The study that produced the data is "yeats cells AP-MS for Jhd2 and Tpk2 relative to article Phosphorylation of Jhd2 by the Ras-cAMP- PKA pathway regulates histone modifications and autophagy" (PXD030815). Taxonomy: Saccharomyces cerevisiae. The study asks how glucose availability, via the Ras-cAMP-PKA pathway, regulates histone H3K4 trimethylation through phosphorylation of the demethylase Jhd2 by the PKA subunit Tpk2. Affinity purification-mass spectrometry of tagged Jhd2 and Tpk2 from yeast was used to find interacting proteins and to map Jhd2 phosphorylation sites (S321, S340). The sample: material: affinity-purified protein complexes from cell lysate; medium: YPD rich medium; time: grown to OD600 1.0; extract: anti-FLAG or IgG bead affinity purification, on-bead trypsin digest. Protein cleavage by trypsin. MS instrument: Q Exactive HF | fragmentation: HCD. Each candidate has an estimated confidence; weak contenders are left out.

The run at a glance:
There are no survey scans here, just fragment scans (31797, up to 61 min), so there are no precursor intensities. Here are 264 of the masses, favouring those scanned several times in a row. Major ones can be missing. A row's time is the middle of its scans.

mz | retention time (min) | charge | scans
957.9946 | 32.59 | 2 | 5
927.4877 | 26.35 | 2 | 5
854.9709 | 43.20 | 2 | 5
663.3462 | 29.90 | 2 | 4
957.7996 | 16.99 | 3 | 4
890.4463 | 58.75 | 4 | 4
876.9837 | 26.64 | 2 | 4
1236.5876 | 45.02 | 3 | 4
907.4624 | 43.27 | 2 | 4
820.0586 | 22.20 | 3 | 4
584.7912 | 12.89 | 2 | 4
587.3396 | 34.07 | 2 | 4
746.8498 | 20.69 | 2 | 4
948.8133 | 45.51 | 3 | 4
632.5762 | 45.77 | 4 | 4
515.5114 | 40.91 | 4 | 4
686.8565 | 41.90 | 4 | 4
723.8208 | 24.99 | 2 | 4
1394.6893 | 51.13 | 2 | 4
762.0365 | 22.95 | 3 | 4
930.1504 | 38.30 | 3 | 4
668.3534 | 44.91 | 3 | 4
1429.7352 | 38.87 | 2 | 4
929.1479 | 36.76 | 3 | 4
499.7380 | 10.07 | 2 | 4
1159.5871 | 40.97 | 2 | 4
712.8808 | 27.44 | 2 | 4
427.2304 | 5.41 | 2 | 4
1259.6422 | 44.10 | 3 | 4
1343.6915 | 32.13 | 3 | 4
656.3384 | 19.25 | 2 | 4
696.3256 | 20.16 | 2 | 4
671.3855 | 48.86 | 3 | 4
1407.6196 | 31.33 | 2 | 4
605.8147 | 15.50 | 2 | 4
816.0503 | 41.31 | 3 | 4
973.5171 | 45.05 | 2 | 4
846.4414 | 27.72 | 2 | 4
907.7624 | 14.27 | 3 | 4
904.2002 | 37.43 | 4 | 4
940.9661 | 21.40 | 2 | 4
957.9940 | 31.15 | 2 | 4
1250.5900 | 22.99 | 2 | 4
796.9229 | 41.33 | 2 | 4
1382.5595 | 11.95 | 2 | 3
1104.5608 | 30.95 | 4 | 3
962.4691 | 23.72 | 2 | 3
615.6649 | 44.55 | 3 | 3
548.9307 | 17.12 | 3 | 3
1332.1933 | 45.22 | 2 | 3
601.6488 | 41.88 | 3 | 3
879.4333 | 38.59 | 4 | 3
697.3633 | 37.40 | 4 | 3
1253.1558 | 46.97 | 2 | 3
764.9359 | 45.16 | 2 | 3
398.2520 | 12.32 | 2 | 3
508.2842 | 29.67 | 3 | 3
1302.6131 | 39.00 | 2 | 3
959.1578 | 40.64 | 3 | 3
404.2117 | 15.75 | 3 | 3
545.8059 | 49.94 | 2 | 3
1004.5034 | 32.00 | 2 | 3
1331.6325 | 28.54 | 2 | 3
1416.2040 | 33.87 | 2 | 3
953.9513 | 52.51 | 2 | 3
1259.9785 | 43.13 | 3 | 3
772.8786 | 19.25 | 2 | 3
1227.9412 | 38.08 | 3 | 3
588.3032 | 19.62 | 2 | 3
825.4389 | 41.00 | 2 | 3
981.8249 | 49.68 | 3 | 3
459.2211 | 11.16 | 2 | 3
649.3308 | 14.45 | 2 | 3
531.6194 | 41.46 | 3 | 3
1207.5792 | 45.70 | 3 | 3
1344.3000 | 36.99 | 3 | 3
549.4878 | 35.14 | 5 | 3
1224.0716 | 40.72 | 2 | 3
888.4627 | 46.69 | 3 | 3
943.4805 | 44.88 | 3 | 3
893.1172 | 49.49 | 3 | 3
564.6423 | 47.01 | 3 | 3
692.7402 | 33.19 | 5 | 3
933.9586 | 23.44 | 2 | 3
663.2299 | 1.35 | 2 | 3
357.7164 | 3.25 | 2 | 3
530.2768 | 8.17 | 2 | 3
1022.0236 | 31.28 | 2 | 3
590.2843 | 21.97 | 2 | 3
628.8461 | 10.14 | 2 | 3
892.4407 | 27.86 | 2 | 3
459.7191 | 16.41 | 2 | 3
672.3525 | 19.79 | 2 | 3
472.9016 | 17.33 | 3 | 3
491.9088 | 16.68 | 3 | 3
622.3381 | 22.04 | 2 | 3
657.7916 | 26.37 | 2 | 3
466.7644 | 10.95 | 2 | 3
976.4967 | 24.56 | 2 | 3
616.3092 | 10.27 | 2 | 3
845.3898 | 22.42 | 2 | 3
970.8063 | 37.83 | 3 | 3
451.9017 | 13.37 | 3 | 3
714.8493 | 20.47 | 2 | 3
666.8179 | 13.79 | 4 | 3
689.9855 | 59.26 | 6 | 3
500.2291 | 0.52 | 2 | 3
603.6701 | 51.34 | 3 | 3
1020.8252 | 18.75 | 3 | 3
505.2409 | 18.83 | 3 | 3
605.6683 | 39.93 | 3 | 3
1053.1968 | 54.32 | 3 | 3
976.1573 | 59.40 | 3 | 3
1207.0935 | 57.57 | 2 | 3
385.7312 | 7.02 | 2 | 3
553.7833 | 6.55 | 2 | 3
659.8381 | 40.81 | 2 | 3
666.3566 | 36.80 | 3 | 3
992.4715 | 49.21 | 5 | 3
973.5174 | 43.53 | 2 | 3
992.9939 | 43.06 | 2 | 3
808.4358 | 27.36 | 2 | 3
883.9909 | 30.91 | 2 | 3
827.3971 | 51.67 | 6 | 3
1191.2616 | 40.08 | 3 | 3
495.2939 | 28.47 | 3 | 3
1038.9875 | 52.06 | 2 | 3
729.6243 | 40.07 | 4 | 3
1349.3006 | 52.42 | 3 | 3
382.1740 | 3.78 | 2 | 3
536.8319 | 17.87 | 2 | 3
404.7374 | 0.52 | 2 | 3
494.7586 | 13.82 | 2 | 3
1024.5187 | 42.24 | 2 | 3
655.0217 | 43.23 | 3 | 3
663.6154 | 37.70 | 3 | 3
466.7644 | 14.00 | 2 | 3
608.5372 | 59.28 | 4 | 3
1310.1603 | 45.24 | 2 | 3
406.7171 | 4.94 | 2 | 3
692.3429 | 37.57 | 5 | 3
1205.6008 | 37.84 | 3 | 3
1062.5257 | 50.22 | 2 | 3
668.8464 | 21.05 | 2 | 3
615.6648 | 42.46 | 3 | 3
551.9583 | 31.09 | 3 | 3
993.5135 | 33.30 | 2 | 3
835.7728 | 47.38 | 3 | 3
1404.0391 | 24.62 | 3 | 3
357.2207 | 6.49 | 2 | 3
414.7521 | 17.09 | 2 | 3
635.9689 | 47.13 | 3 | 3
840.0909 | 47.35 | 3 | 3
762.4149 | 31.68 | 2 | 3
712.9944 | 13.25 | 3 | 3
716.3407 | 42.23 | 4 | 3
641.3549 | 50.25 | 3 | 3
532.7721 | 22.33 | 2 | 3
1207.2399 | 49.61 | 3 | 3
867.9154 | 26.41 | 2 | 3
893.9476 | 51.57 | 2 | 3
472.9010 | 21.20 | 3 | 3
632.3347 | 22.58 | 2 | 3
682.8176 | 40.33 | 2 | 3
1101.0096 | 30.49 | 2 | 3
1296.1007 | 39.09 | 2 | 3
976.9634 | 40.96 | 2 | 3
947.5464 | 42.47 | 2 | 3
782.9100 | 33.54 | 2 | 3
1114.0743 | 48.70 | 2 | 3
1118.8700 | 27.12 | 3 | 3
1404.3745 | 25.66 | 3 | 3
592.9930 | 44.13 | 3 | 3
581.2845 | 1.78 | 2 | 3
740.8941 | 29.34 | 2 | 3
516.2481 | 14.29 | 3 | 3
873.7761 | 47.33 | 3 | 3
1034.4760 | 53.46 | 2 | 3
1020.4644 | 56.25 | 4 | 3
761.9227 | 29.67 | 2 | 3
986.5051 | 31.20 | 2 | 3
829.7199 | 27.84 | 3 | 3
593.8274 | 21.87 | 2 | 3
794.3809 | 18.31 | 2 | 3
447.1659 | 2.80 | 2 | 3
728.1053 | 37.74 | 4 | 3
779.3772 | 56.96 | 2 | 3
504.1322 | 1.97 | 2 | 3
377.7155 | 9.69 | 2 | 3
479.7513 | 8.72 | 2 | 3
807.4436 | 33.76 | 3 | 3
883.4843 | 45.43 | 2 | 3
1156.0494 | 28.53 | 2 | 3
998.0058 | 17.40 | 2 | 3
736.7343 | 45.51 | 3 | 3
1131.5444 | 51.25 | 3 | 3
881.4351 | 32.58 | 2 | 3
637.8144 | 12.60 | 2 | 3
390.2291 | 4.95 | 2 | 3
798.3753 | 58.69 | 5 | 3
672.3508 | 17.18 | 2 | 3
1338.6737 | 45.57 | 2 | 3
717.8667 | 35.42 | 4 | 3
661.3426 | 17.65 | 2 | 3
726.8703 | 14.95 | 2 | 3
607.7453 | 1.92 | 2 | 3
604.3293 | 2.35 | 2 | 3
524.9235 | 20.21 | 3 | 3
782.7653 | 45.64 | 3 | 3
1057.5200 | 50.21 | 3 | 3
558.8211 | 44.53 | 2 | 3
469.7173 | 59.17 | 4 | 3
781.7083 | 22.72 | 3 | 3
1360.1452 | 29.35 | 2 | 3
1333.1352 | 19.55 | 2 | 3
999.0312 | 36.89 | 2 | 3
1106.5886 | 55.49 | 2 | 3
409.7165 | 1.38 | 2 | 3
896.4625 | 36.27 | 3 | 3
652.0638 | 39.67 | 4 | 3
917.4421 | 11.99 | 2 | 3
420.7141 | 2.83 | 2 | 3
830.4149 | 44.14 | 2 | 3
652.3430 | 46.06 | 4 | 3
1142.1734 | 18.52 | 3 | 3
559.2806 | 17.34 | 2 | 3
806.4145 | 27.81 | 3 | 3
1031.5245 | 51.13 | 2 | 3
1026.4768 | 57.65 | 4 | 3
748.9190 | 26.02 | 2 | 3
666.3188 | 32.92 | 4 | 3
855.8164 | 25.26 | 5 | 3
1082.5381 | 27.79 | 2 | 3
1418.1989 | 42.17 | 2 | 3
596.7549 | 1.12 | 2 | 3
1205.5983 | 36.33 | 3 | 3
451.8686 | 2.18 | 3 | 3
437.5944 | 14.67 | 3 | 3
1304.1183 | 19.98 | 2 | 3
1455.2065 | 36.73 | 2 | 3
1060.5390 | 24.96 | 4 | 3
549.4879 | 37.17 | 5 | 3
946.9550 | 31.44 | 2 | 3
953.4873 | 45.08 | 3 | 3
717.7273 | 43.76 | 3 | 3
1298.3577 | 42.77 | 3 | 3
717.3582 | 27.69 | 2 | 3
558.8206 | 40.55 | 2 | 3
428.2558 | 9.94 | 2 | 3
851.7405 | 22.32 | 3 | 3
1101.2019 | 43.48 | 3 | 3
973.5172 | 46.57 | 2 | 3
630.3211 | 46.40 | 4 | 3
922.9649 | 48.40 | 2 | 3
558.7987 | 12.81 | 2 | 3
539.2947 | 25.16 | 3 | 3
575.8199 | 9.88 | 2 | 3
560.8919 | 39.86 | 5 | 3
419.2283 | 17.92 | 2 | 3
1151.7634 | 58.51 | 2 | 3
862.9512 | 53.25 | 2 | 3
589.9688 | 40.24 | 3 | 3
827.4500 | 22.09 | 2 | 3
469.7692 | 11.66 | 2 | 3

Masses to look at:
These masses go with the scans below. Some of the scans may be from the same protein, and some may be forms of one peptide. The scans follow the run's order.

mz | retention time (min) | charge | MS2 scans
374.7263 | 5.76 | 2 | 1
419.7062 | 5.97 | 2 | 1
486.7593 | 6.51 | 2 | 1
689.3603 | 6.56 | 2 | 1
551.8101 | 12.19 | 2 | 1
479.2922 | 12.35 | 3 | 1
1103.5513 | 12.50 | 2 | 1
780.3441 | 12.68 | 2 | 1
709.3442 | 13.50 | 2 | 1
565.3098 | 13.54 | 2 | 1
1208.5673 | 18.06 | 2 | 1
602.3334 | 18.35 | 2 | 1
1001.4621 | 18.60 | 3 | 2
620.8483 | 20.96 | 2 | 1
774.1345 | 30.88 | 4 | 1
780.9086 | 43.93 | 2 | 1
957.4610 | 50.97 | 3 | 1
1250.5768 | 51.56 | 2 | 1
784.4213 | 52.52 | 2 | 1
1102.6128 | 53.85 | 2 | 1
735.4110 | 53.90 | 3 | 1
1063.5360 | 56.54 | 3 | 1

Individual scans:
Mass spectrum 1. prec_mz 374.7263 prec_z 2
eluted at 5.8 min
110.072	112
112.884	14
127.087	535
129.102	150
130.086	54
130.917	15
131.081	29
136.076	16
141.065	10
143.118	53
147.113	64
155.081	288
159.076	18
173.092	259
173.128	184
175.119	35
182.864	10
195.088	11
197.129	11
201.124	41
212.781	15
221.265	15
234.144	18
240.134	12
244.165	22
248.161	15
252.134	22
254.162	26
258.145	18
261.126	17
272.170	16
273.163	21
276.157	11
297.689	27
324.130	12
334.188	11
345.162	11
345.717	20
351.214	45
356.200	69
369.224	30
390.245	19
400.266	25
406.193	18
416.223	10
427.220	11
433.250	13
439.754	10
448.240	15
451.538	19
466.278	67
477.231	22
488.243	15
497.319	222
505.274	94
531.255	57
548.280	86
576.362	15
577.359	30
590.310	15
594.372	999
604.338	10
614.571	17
Call: GPPPRPK (probable, 95%)
Protein: Adenylyl cyclase-associated protein (SRV2, P17555)
Assigned peaks:
594.372 → y(5)
127.087 → a(2)
155.081 → b(2)
497.319 → y(4)
129.102 → y(1)-H2O
147.113 → y(1)
130.086 → y(1)-NH3
351.214 → PPR internal
297.689 → y(5)++
254.162 → PR internal
400.266 → y(3)
244.165 → y(2)
252.134 → b(3)

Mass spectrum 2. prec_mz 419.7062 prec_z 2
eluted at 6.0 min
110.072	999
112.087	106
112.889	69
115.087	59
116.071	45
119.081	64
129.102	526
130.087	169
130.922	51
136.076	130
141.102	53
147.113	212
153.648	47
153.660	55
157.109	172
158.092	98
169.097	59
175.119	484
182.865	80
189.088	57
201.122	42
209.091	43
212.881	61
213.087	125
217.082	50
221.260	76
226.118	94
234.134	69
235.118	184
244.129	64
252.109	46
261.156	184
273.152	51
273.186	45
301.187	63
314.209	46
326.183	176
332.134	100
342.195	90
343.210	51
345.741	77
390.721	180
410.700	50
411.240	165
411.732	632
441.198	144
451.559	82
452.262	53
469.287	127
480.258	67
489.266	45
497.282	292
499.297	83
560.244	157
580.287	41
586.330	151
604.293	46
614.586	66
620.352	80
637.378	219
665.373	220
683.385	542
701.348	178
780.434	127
Call: HPDIDNK (confident, 98%)
Protein: Polyadenylate-binding protein, cytoplasmic and nuclear (PAB1, P04147)
Assigned peaks:
110.072 → immonium H
129.102 → y(1)-H2O
147.113 → y(1)
261.156 → y(2)
235.118 → b(2)
701.348 → y(6)
130.087 → y(1)-NH3
560.244 → b(5)-H2O
441.198 → PDID internal
332.134 → b(3)-H2O
244.129 → y(2)-NH3
410.700 → parent-H2O++
604.293 → y(5)
489.266 → y(4)

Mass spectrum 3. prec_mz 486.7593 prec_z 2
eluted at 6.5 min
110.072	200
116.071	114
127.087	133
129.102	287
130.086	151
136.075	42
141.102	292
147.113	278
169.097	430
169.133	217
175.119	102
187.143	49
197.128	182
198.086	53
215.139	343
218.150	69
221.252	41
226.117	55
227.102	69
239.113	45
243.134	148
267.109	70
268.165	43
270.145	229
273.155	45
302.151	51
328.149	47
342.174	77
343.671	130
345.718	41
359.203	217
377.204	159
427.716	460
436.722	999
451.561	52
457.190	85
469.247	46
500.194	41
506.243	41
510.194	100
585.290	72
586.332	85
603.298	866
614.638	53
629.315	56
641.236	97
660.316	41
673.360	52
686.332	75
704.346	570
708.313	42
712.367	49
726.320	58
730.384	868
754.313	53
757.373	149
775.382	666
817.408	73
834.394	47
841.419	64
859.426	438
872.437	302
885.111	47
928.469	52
Call: IEGSVQPSR (confident, 99%)
Protein: Sphingolipid long chain base-responsive protein PIL1 (PIL1, P53252)
Assigned peaks:
730.384 → y(7)
859.426 → y(8)
215.139 → a(2)
359.203 → y(3)
243.134 → b(2)
175.119 → y(1)
586.332 → y(5)
342.174 → y(3)-NH3
841.419 → y(8)-H2O
673.360 → y(6)
712.367 → y(7)-H2O
469.247 → y(4)-H2O

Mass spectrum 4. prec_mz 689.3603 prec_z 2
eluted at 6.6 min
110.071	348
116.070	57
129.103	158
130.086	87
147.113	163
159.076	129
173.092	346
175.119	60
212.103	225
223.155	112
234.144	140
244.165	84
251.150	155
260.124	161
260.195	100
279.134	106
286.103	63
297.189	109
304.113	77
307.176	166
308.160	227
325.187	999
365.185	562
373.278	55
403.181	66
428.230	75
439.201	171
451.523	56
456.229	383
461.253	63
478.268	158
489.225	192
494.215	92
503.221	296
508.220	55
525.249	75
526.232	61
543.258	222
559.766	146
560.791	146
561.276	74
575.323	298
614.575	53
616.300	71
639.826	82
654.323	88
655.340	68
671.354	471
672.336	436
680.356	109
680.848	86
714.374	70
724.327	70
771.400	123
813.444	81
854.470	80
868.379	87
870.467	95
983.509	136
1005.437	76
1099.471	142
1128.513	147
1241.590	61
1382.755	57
Call: VGTHEENTHLIK (confident, 99%)
Protein: Histidinol-phosphate aminotransferase (HIS5, P07172)
Assigned peaks:
110.071 → immonium H
503.221 → b(9)++
147.113 → y(1)
129.103 → a(2)
559.766 → b(10)++
560.791 → y(9)++
983.509 → y(8)
680.356 → parent-H2O++
260.195 → y(2)
494.215 → b(9)-H2O++
868.379 → b(8)
130.086 → y(1)-NH3
680.848 → parent-NH3++
639.826 → y(11)++
854.470 → y(7)
1005.437 → b(9)
616.300 → b(11)++
373.278 → y(3)

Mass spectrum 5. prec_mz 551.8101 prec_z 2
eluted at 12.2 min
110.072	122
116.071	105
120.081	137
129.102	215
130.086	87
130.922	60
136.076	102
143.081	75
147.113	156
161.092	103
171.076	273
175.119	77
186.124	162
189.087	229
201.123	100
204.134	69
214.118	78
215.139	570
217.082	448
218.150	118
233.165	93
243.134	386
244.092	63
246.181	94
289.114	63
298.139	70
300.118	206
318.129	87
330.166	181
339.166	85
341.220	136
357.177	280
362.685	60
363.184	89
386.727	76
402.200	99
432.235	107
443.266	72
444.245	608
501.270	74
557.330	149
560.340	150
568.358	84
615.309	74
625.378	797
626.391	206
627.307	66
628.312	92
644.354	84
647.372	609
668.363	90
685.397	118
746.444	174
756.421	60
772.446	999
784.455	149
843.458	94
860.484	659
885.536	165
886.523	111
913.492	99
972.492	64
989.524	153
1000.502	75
Call: LENVSSNIVK (confident, 99%)
Protein: Small ribosomal subunit protein uS10 (RPS20, P38701)
Assigned peaks:
860.484 → y(8)
647.372 → y(6)
215.139 → a(2)
243.134 → b(2)
357.177 → b(3)
129.102 → y(1)-H2O
746.444 → y(7)
147.113 → y(1)
989.524 → y(9)
560.340 → y(5)
402.200 → SSNI internal
246.181 → y(2)
843.458 → y(8)-NH3
130.086 → y(1)-NH3
339.166 → b(3)-H2O
972.492 → y(9)-NH3
289.114 → SSN internal

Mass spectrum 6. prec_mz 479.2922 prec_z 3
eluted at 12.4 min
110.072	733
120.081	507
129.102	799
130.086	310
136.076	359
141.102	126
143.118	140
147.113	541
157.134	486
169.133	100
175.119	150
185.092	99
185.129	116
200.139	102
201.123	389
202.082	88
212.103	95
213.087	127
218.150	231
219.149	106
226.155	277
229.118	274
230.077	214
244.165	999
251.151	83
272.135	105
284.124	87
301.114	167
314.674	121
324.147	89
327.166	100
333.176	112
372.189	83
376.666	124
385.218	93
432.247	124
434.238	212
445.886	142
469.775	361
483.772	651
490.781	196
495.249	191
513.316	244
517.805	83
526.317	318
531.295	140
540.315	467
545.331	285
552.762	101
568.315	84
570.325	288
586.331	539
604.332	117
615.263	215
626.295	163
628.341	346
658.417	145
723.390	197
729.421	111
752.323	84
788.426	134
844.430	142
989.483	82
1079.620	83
Call: RDLKPGEAVIIPK (confident, 99%)
Protein: Amidophosphoribosyltransferase (ADE4, P04046)
Assigned peaks:
244.165 → y(2)
129.102 → y(1)-H2O
483.772 → b(9)++
147.113 → y(1)
540.315 → b(10)++
130.086 → y(1)-NH3
226.155 → y(2)-H2O
513.316 → b(4)
434.238 → b(8)++
272.135 → b(2)
385.218 → b(3)
284.124 → PGE internal
1079.620 → b(10)

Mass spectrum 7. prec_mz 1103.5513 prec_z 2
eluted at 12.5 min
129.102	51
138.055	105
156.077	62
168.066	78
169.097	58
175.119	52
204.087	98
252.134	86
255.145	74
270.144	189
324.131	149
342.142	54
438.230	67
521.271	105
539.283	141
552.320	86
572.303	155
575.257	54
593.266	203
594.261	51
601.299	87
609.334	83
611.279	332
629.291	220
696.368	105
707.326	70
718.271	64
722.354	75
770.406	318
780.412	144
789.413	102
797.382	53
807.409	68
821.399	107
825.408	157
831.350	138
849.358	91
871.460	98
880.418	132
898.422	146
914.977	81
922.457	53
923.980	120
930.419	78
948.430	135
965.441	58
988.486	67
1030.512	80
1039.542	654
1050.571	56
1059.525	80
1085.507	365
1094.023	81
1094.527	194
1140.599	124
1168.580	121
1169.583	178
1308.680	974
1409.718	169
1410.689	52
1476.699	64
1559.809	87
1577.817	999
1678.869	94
Call: AGGSSPATPATPATPATPTPSSGPK (probable, 90%)
Protein: Eukaryotic translation initiation factor 3 subunit A (RPG1, P38249)
Assigned peaks:
1577.817 → y(17)
1308.680 → y(14)
1039.542 → y(11)
611.279 → b(8)-H2O
770.406 → y(8)
629.291 → b(8)
270.144 → PAT internal
1409.718 → y(15)
572.303 → y(6)
898.422 → b(11)
780.412 → y(17)-H2O++
539.283 → PATPAT internal
880.418 → b(11)-H2O
1140.599 → y(12)
923.980 → y(20)++
696.368 → y(15)-H2O++
789.413 → y(17)++
871.460 → y(9)
1678.869 → y(18)
1559.809 → y(17)-H2O
252.134 → PAT-H2O internal
914.977 → y(20)-H2O++
1059.525 → y(24)-NH3++
1030.512 → y(23)-H2O++
169.097 → PA internal
342.142 → b(5)-H2O
797.382 → b(10)
129.102 → y(1)-H2O

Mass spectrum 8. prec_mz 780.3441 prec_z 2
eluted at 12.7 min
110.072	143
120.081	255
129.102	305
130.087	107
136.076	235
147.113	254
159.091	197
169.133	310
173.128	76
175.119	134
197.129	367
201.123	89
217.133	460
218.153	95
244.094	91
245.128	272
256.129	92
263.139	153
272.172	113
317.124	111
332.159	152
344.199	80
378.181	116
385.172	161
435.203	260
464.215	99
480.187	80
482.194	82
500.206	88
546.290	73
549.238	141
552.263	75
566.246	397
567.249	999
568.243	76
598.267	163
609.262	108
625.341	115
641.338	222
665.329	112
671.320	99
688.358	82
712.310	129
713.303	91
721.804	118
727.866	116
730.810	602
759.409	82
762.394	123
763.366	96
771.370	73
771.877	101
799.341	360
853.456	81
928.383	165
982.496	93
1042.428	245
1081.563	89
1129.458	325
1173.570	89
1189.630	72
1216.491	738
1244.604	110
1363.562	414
Call: VPFSSNESNYGC[+57.0215]AK (confident, 99%)
Protein: 6-phosphogluconolactonase-like protein 2 (SOL2, P37262)
Assigned peaks:
1216.491 → y(11)
730.810 → y(13)++
217.133 → PF-CO internal
1363.562 → y(12)
197.129 → b(2)
799.341 → y(7)
1129.458 → y(10)
169.133 → a(2)
129.102 → y(1)-H2O
245.128 → PF internal
435.203 → y(4)
120.081 → immonium F
147.113 → y(1)
1042.428 → y(9)
136.076 → immonium Y
928.383 → y(8)
598.267 → y(5)
332.159 → PFS internal
712.310 → y(6)
721.804 → y(13)-H2O++
378.181 → y(3)
130.087 → y(1)-NH3
218.153 → y(2)
244.094 → NE internal
201.123 → y(2)-NH3
344.199 → b(3)

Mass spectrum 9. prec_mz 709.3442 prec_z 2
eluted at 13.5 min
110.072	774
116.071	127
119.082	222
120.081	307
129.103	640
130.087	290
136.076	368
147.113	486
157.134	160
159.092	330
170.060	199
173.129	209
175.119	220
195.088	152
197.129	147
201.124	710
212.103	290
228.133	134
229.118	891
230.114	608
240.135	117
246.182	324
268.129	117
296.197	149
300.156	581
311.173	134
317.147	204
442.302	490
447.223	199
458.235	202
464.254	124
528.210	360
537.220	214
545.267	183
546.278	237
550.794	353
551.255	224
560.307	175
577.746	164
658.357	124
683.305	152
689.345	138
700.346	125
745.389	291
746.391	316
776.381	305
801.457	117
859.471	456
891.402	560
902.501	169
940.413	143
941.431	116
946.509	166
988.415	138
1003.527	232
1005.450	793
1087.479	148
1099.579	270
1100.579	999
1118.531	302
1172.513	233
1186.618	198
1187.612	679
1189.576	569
Call: VEALNDSELNGEK (confident, 99%)
Protein: Polyadenylate-binding protein, cytoplasmic and nuclear (PAB1, P04147)
Assigned peaks:
229.118 → b(2)
1005.450 → y(9)
201.124 → a(2)
129.103 → y(1)-H2O
300.156 → b(3)
1189.576 → y(11)
891.402 → y(8)
147.113 → y(1)
776.381 → y(7)
1118.531 → y(10)
130.087 → y(1)-NH3
551.255 → y(10)-NH3++
447.223 → y(4)
560.307 → y(5)
689.345 → y(6)
988.415 → y(9)-NH3
700.346 → parent-H2O++

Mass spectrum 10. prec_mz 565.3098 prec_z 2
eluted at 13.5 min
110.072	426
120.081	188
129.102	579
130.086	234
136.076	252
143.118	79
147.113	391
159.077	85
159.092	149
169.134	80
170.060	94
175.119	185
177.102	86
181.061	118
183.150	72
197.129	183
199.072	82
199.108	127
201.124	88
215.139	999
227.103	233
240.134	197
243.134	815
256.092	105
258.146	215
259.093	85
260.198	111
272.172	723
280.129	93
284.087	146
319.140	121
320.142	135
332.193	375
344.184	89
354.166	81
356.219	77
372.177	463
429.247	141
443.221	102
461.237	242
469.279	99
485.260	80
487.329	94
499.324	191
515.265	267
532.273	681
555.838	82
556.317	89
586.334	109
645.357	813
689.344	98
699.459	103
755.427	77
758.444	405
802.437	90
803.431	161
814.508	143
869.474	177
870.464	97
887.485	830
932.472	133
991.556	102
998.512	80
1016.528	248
Call: LEEIIAEGQK (confident, 99%)
Protein: Large ribosomal subunit protein P2B (RPP2B, P02400)
Assigned peaks:
215.139 → a(2)
887.485 → y(8)
243.134 → b(2)
645.357 → y(6)
532.273 → y(5)
129.102 → y(1)-H2O
372.177 → b(3)
758.444 → y(7)
147.113 → y(1)
332.193 → y(3)
1016.528 → y(9)
461.237 → y(4)
130.086 → y(1)-NH3
258.146 → y(2)-NH3
869.474 → y(8)-H2O
443.221 → y(4)-H2O
870.464 → y(8)-NH3
344.184 → a(3)
259.093 → EE internal
354.166 → b(3)-H2O
998.512 → y(9)-H2O
485.260 → b(4)
356.219 → EII internal

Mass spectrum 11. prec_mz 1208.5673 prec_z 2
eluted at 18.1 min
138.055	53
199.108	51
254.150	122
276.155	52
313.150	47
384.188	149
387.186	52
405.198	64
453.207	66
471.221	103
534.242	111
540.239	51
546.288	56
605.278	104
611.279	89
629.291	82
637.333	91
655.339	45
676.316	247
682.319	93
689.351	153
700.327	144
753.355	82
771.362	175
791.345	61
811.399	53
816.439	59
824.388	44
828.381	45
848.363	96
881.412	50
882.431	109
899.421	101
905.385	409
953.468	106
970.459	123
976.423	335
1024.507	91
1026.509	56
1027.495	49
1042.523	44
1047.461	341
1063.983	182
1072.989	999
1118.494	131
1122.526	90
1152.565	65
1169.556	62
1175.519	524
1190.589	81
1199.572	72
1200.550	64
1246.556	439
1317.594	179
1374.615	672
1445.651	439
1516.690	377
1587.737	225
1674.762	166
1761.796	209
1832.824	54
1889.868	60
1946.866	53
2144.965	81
Call: ATVPTGGASSAAAGAAGAAAGGDAAEEEK (confident, 99%)
Protein: Large ribosomal subunit protein P2B (RPP2B, P02400)
Assigned peaks:
1072.989 → y(26)++
1374.615 → y(16)
1175.519 → y(13)
1246.556 → y(14)
1445.651 → y(17)
905.385 → y(9)
1516.690 → y(18)
1047.461 → y(11)
976.423 → y(10)
676.316 → y(6)
1587.737 → y(19)
1761.796 → y(21)
1063.983 → y(26)-H2O++
1317.594 → y(15)
1674.762 → y(20)
384.188 → PTGGA internal
1118.494 → y(12)
254.150 → b(3)-H2O
534.242 → y(4)
882.431 → b(11)-H2O
953.468 → b(12)-H2O
605.278 → y(5)
471.221 → PTGGAS internal
848.363 → y(8)
1024.507 → b(13)-H2O
637.333 → b(8)-H2O
1122.526 → y(27)++
2144.965 → y(26)
1199.572 → parent-H2O++
1152.565 → b(15)-H2O
405.198 → y(3)
791.345 → y(7)
1889.868 → y(23)
1832.824 → y(22)
811.399 → b(10)-H2O
1946.866 → y(24)
387.186 → y(3)-H2O
276.155 → y(2)
199.108 → PT internal
313.150 → PTGG internal
655.339 → b(8)
1042.523 → b(13)

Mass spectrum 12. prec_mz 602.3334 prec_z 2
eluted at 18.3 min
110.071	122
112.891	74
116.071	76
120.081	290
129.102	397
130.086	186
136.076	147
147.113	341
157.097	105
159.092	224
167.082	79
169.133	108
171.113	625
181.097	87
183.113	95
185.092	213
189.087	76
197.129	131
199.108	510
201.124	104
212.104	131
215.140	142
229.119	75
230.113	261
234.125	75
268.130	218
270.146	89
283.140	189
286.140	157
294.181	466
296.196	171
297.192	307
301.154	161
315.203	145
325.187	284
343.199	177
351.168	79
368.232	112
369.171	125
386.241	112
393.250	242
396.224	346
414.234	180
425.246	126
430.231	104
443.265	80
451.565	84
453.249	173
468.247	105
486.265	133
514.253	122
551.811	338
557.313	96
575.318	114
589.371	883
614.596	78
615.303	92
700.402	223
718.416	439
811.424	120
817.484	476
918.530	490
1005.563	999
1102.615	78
Call: TPSTVEPVVFK (confident, 99%)
Protein: Eukaryotic translation initiation factor 3 subunit A (RPG1, P38249)
Assigned peaks:
1005.563 → y(9)
589.371 → y(5)
171.113 → a(2)
199.108 → b(2)
918.530 → y(8)
817.484 → y(7)
294.181 → y(2)
718.416 → y(6)
129.102 → y(1)-H2O
147.113 → y(1)
551.811 → y(10)++
120.081 → immonium F
393.250 → y(3)
700.402 → y(6)-H2O
268.130 → b(3)-H2O
185.092 → PS internal
130.086 → y(1)-NH3
296.196 → PVV internal
286.140 → b(3)
197.129 → PV internal
514.253 → PSTVE internal
811.424 → b(8)
169.133 → PV-CO internal
157.097 → PS-CO internal
468.247 → b(5)-H2O
201.124 → TV internal
183.113 → TV-H2O internal
615.303 → b(6)
181.097 → b(2)-H2O
443.265 → PVVF internal
167.082 → PS-H2O internal
1102.615 → y(10)
189.087 → ST internal
229.119 → VE internal

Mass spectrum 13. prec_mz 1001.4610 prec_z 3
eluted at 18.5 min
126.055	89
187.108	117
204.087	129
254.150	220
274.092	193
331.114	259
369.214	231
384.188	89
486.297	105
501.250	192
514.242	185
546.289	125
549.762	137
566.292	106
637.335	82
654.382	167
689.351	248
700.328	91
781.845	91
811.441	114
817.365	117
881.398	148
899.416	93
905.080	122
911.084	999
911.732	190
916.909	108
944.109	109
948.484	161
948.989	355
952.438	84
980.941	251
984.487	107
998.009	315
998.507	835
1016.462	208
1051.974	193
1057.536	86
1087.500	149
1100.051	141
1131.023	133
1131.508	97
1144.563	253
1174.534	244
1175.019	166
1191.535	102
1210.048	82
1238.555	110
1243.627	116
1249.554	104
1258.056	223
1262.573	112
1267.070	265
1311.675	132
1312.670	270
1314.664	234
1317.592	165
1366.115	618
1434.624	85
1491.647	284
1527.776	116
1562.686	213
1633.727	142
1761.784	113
Compared with scan 11, the neutral mass is about 586.24 Da heavier. Moved by the same mass: that scan's y(5) to 1191.535 (y(10) here), y(6) to 1262.573 (y(11) here), y(8) to 1434.624 (y(13) here), y(9) to 1491.647 (y(14) here), y(10) to 1562.686 (y(15) here).
Call: ATVPTGGASSAAAGAAGAAAGGDAAEEEKEEEAK (confident, 99%)
Protein: Large ribosomal subunit protein P2B (RPP2B, P02400)
Assigned peaks:
911.084 → y(31)+++
1366.115 → y(31)++
1491.647 → y(14)
1267.070 → y(29)++
980.941 → y(21)++
1174.534 → y(26)++
369.214 → b(4)
1258.056 → y(29)-H2O++
254.150 → b(3)-H2O
1562.686 → y(15)
1016.462 → y(22)++
1051.974 → y(23)++
1317.592 → y(30)++
1087.500 → y(24)++
881.398 → y(18)++
1633.727 → y(16)
1131.023 → y(25)++
817.365 → y(16)++
1761.784 → y(18)
1262.573 → y(11)
1238.555 → y(28)++
944.109 → y(32)+++
916.909 → y(19)++
566.292 → b(7)-H2O
1191.535 → y(10)
781.845 → y(15)++
384.188 → PTGGA internal
1434.624 → y(13)
952.438 → y(20)++
637.335 → b(8)-H2O
1210.048 → y(27)++

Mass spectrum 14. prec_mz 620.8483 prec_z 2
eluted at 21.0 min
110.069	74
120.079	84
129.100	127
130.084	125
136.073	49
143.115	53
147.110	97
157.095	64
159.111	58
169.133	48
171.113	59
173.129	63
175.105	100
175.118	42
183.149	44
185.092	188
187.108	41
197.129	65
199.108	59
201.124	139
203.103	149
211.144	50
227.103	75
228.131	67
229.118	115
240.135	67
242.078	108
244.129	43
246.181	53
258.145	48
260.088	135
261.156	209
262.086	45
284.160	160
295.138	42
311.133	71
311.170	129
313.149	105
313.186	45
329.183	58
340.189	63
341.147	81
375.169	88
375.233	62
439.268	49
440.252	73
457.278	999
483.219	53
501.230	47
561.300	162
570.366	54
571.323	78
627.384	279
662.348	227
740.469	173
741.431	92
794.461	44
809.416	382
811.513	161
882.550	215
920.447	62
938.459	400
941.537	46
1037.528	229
Call: GDSVAAIGIPVNK (confident, 99%)
Protein: Cytochrome b-c1 complex subunit 2, mitochondrial (QCR2, P07257)
Assigned peaks:
457.278 → y(4)
627.384 → y(6)
882.550 → y(9)
261.156 → y(2)
740.469 → y(7)
811.513 → y(8)
260.088 → b(3)
311.170 → PVN internal
130.084 → y(1)-NH3
242.078 → b(3)-H2O
147.110 → y(1)
341.147 → b(4)-H2O
440.252 → y(4)-NH3
240.135 → SVA-H2O internal
329.183 → SVAA internal
570.366 → y(5)
483.219 → b(6)-H2O
439.268 → y(4)-H2O
258.145 → SVA internal
501.230 → b(6)
313.186 → AAIG internal
244.129 → y(2)-NH3

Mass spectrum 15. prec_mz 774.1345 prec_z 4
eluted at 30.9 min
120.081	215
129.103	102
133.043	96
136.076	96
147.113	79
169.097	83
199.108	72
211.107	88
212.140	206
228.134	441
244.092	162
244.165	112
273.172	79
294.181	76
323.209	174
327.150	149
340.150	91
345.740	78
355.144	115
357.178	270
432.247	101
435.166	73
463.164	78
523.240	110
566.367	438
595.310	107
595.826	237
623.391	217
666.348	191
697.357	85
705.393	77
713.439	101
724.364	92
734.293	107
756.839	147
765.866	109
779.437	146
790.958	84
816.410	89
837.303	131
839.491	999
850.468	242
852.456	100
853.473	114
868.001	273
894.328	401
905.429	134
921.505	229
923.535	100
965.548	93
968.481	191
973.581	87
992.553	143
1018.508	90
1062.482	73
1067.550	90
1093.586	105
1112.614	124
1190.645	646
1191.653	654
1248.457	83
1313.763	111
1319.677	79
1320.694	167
Call: no confident match

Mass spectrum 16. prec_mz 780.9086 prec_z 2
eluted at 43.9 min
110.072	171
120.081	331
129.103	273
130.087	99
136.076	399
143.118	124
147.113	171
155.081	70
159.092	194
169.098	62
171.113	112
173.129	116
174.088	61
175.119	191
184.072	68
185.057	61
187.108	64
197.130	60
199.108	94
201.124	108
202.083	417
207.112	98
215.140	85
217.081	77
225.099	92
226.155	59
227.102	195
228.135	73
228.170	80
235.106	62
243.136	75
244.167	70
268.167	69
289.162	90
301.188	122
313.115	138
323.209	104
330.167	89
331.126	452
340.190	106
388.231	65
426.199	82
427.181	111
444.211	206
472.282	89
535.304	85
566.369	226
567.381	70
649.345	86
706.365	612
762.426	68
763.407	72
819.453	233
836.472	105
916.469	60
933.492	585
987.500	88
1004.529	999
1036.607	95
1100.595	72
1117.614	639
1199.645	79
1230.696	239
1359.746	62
Call: NSELLANLGNFVNR (confident, 99%)
Protein: Methionine--tRNA ligase, cytoplasmic (MES1, P00958)
Assigned peaks:
1004.529 → y(9)
1117.614 → y(10)
706.365 → y(6)
933.492 → y(8)
331.126 → b(3)
202.083 → b(2)
120.081 → immonium F
1230.696 → y(11)
819.453 → y(7)
444.211 → b(4)
175.119 → y(1)
313.115 → b(3)-H2O
143.118 → LG-CO internal
171.113 → LG internal
427.181 → b(4)-NH3
289.162 → y(2)
330.167 → SEL internal
987.500 → y(9)-NH3
649.345 → y(5)
215.140 → EL-CO internal
535.304 → y(4)
426.199 → b(4)-H2O
217.081 → SE internal
243.136 → EL internal
228.135 → NL internal
1100.595 → y(10)-NH3
184.072 → b(2)-H2O
388.231 → y(3)
1359.746 → y(12)
185.057 → b(2)-NH3
174.088 → a(2)
916.469 → y(8)-NH3

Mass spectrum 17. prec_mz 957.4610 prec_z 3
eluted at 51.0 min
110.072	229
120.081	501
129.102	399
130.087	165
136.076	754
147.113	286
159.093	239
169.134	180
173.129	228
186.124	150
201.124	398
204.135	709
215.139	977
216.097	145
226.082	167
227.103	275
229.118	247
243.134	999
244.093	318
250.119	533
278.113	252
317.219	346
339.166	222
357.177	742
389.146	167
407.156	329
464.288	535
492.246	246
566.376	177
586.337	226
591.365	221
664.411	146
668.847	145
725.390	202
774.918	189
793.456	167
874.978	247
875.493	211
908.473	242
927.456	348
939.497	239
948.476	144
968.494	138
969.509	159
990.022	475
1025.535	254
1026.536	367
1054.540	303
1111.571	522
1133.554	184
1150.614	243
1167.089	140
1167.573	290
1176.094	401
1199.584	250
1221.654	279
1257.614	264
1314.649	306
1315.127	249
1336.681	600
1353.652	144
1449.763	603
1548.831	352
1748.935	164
Call: IENYENETESLVIDANKDESIFIGK (probable, 90%)
Protein: Adenylyl cyclase-associated protein (SRV2, P17555)
Assigned peaks:
243.134 → b(2)
215.139 → a(2)
136.076 → immonium Y
357.177 → b(3)
204.135 → y(2)
1449.763 → y(13)
1336.681 → y(12)
464.288 → y(4)
250.119 → NY-CO internal
1111.571 → y(20)++
120.081 → immonium F
990.022 → y(18)++
1176.094 → y(21)++
129.102 → y(1)-H2O
201.124 → SL internal
1548.831 → y(14)
317.219 → y(3)
407.156 → ENY internal
244.093 → EN internal
1314.649 → y(23)++
1054.540 → y(19)++
1167.573 → y(21)-NH3++
147.113 → y(1)
1221.654 → y(11)
1257.614 → y(22)++
278.113 → NY internal
229.118 → ID internal
874.978 → y(16)++
1150.614 → y(10)
908.473 → y(8)
939.497 → y(17)++
173.129 → SL-CO internal
339.166 → b(3)-H2O
725.390 → y(13)++
774.918 → y(14)++
793.456 → y(7)
389.146 → ENY-H2O internal
226.082 → EN-H2O internal
130.087 → y(1)-NH3
1748.935 → y(16)
186.124 → y(2)-H2O
664.411 → y(6)
216.097 → EN-CO internal
668.847 → y(12)++
1353.652 → b(24)-H2O++
1167.089 → y(21)-H2O++

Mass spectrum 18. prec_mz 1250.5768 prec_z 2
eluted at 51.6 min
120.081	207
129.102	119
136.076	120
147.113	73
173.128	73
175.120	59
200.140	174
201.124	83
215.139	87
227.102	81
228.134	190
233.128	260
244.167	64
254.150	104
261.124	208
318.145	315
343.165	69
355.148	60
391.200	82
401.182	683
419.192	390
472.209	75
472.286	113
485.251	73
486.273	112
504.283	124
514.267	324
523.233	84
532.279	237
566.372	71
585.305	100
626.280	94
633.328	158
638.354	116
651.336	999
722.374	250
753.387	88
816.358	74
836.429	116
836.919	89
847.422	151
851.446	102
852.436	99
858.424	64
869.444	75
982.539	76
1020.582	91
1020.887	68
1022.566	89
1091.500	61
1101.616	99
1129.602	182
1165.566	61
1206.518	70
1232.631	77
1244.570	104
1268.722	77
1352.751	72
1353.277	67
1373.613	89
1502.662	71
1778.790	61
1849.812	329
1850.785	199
Call: NLDDSVDDEKLEEEFAPYGTIT (probable, 90%)
Protein: Polyadenylate-binding protein, cytoplasmic and nuclear (PAB1, P04147)
Assigned peaks:
651.336 → y(6)
419.192 → PYGT internal
1849.812 → b(16)
318.145 → PYG internal
722.374 → y(7)
532.279 → PYGTI internal
120.081 → immonium F
228.134 → b(2)
200.140 → a(2)
633.328 → y(6)-H2O
136.076 → immonium Y
1244.570 → b(11)
851.446 → y(8)-H2O
626.280 → b(6)-H2O
1373.613 → b(12)
215.139 → y(2)-H2O
869.444 → y(8)
816.358 → b(14)++
1502.662 → b(13)
343.165 → b(3)
1778.790 → b(15)

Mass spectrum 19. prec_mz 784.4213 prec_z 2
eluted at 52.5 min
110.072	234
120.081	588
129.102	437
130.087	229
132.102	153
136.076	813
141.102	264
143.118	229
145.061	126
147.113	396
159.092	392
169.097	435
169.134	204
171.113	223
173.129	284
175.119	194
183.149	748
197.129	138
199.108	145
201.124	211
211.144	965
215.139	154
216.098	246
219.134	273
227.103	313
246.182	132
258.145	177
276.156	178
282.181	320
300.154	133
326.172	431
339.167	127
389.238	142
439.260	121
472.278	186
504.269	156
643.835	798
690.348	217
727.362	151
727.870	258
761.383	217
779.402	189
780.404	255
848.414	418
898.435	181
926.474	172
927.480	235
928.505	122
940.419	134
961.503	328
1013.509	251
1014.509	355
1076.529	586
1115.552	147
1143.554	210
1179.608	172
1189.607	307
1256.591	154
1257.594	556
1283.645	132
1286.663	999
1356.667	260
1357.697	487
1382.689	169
Call: LPAPLDLSAWDIEK (confident, 99%)
Protein: Eukaryotic translation initiation factor 3 subunit A (RPG1, P38249)
Assigned peaks:
1286.663 → y(11)
211.144 → b(2)
643.835 → y(11)++
183.149 → a(2)
1076.529 → y(9)
1357.697 → y(12)
129.102 → y(1)-H2O
169.097 → PA internal
326.172 → PLD internal
848.414 → y(7)
147.113 → y(1)
159.092 → immonium W
961.503 → y(8)
282.181 → b(3)
1189.607 → y(10)
173.129 → LS-CO internal
141.102 → PA-CO internal
727.870 → y(13)++
130.087 → y(1)-NH3
761.383 → y(6)
690.348 → y(5)
201.124 → LS internal
276.156 → y(2)
258.145 → y(2)-H2O
1179.608 → b(11)
504.269 → y(4)
389.238 → y(3)

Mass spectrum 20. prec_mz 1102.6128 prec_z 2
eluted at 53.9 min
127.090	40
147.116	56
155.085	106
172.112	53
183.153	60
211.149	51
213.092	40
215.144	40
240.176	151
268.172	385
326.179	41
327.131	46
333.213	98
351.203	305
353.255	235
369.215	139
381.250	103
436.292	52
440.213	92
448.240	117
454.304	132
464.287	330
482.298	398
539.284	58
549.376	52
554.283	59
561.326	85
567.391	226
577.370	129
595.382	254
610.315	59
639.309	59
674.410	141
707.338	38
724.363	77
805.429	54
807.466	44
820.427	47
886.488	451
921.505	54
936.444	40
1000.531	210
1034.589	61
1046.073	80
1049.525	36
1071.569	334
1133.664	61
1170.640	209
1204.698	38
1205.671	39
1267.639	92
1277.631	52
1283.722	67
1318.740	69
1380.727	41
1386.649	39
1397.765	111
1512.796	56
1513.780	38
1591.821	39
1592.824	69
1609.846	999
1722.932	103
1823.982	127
Call: LPGITLPDNLVANPDLIDSVK (confident, 99%)
Protein: Glycerol-3-phosphate dehydrogenase [NAD(+)] 1 (GPD1, Q00055)
Assigned peaks:
1609.846 → y(15)
886.488 → y(8)
482.298 → b(5)
1071.569 → y(10)
464.287 → b(5)-H2O
595.382 → b(6)
353.255 → a(4)
567.391 → a(6)
1000.531 → y(9)
1170.640 → y(11)
674.410 → y(6)
369.215 → PGIT internal
454.304 → a(5)
577.370 → b(6)-H2O
1823.982 → y(17)
448.240 → y(4)
1397.765 → y(13)
1722.932 → y(16)
381.250 → b(4)
333.213 → y(3)
440.213 → LPDN internal
561.326 → y(5)
1046.073 → y(20)++
1318.740 → b(13)
1592.824 → y(15)-NH3
1283.722 → y(12)
1034.589 → b(10)
1133.664 → b(11)
554.283 → PDLID internal
539.284 → PDNLV internal
1512.796 → y(14)
921.505 → b(9)
805.429 → y(15)++
327.131 → PDN internal
807.466 → b(8)
1380.727 → y(13)-NH3
1204.698 → b(12)
1513.780 → b(15)-NH3

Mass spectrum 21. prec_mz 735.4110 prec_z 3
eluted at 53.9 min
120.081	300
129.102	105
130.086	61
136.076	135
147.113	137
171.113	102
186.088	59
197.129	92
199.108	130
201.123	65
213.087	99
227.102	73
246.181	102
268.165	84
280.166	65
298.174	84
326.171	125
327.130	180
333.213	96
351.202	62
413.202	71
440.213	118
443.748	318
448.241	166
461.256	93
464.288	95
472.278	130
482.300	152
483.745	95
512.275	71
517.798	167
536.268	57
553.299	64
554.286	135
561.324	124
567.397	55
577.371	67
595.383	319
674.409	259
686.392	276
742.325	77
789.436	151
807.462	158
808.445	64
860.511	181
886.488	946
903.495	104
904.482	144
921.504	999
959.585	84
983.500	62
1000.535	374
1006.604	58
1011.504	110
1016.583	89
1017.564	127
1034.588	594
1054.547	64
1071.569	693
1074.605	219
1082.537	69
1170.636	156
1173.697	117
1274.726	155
The same neutral mass as scan 20, at another charge and at about the same time. The peaks in common include scan 20's y(3), y(4), y(5), y(6), y(8), y(9), y(10) and y(11).
Call: LPGITLPDNLVANPDLIDSVK (confident, 98%)
Protein: Glycerol-3-phosphate dehydrogenase [NAD(+)] 1 (GPD1, Q00055)
Assigned peaks:
921.504 → b(9)
886.488 → y(8)
1071.569 → y(10)
1034.588 → b(10)
1000.535 → y(9)
595.383 → b(6)
443.748 → y(8)++
674.409 → y(6)
327.130 → PDN internal
448.241 → y(4)
807.462 → b(8)
1170.636 → y(11)
482.300 → b(5)
789.436 → y(7)
904.482 → b(9)-NH3
147.113 → y(1)
554.286 → PDLID internal
1017.564 → b(10)-NH3
326.171 → LPD internal
561.324 → y(5)
440.213 → LPDN internal
129.102 → y(1)-H2O
903.495 → b(9)-H2O
246.181 → y(2)
171.113 → GI internal
213.087 → PD internal
333.213 → y(3)
464.288 → b(5)-H2O
1016.583 → b(10)-H2O
268.165 → b(3)
577.371 → b(6)-H2O
1054.547 → y(10)-NH3
983.500 → y(9)-NH3
130.086 → y(1)-NH3
186.088 → AN internal

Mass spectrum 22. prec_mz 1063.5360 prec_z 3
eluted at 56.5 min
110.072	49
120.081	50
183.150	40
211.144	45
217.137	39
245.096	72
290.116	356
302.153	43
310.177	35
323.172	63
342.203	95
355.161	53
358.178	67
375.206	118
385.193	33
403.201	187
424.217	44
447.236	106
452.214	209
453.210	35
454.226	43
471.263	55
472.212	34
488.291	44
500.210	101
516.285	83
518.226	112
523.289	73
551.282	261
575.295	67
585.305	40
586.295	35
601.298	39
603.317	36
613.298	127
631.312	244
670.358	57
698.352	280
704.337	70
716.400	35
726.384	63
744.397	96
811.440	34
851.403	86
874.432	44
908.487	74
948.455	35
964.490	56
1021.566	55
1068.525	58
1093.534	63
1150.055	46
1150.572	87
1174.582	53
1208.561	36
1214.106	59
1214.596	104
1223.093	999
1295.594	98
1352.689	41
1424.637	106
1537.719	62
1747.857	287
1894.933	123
Call: TGMILDLPPQEVFPLLESDELFEQHYK (confident, 99%)
Protein: Polyadenylate-binding protein, cytoplasmic and nuclear (PAB1, P04147)
Assigned peaks:
290.116 → b(3)
1747.857 → y(14)
698.352 → PPQEVF internal
551.282 → PPQEV internal
631.312 → b(6)
452.214 → PPQE internal
403.201 → b(4)
613.298 → b(6)-H2O
1894.933 → y(15)
375.206 → a(4)
1424.637 → y(11)
447.236 → y(3)
1214.596 → y(20)-NH3++
1295.594 → y(10)
744.397 → b(7)
342.203 → ILD internal
851.403 → y(6)
516.285 → b(5)
704.337 → y(5)
575.295 → y(4)
323.172 → PPQ internal
726.384 → b(7)-H2O
1093.534 → y(8)
1537.719 → y(12)
1214.106 → y(20)-H2O++
964.490 → y(7)
355.161 → PQE internal
1174.582 → y(19)++
120.081 → immonium F
110.072 → immonium H
211.144 → LP internal
488.291 → a(5)
874.432 → y(14)++
302.153 → GMI internal
183.150 → LP-CO internal
601.298 → PQEVF internal
603.317 → a(6)
1208.561 → y(9)
716.400 → a(7)
310.177 → y(2)
385.193 → b(4)-H2O

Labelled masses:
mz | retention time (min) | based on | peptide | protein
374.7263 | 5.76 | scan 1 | GPPPRPK | SRV2
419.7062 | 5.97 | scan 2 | HPDIDNK | PAB1
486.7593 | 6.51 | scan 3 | IEGSVQPSR | PIL1
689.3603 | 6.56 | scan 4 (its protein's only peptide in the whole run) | VGTHEENTHLIK | HIS5 (rests on one peptide)
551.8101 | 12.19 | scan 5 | LENVSSNIVK | RPS20
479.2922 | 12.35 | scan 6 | RDLKPGEAVIIPK | ADE4
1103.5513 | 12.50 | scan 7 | AGGSSPATPATPATPATPTPSSGPK | RPG1
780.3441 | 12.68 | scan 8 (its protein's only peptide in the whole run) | VPFSSNESNYGC[+57.0215]AK | SOL2 (rests on one peptide)
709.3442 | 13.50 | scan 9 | VEALNDSELNGEK | PAB1
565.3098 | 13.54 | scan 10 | LEEIIAEGQK | RPP2B
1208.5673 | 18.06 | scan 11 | ATVPTGGASSAAAGAAGAAAGGDAAEEEK | RPP2B
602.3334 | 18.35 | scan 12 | TPSTVEPVVFK | RPG1
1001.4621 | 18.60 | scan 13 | ATVPTGGASSAAAGAAGAAAGGDAAEEEKEEEAK | RPP2B
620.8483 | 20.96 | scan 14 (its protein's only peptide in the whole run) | GDSVAAIGIPVNK | QCR2 (rests on one peptide)
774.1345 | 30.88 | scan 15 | not assigned | -
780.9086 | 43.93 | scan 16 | NSELLANLGNFVNR | MES1
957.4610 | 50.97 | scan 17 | IENYENETESLVIDANKDESIFIGK | SRV2
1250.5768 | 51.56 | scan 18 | NLDDSVDDEKLEEEFAPYGTIT | PAB1
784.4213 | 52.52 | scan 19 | LPAPLDLSAWDIEK | RPG1
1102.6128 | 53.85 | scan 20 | LPGITLPDNLVANPDLIDSVK | GPD1
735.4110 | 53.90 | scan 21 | LPGITLPDNLVANPDLIDSVK | GPD1
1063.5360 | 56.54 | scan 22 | TGMILDLPPQEVFPLLESDELFEQHYK | PAB1

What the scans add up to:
- Scans 1 and 17: 2 peptides of Adenylyl cyclase-associated protein (SRV2, P17555). These scans cover residues 353-359 and 381-405 of its 526 residues.
- Scans 2, 9, 18 and 22: 4 peptides of Polyadenylate-binding protein, cytoplasmic and nuclear (PAB1, P04147). These scans cover residues 134-140, 276-288, 328-349 and 531-557 of its 577 residues.
- Scans 7, 12 and 19: 3 peptides of Eukaryotic translation initiation factor 3 subunit A (RPG1, P38249). These scans cover residues 44-54, 454-467 and 922-946 of its 964 residues.
- Scans 10, 11 and 13: 3 peptides of Large ribosomal subunit protein P2B (RPP2B, P02400). These scans cover residues 52-61 and 64-97 of its 110 residues.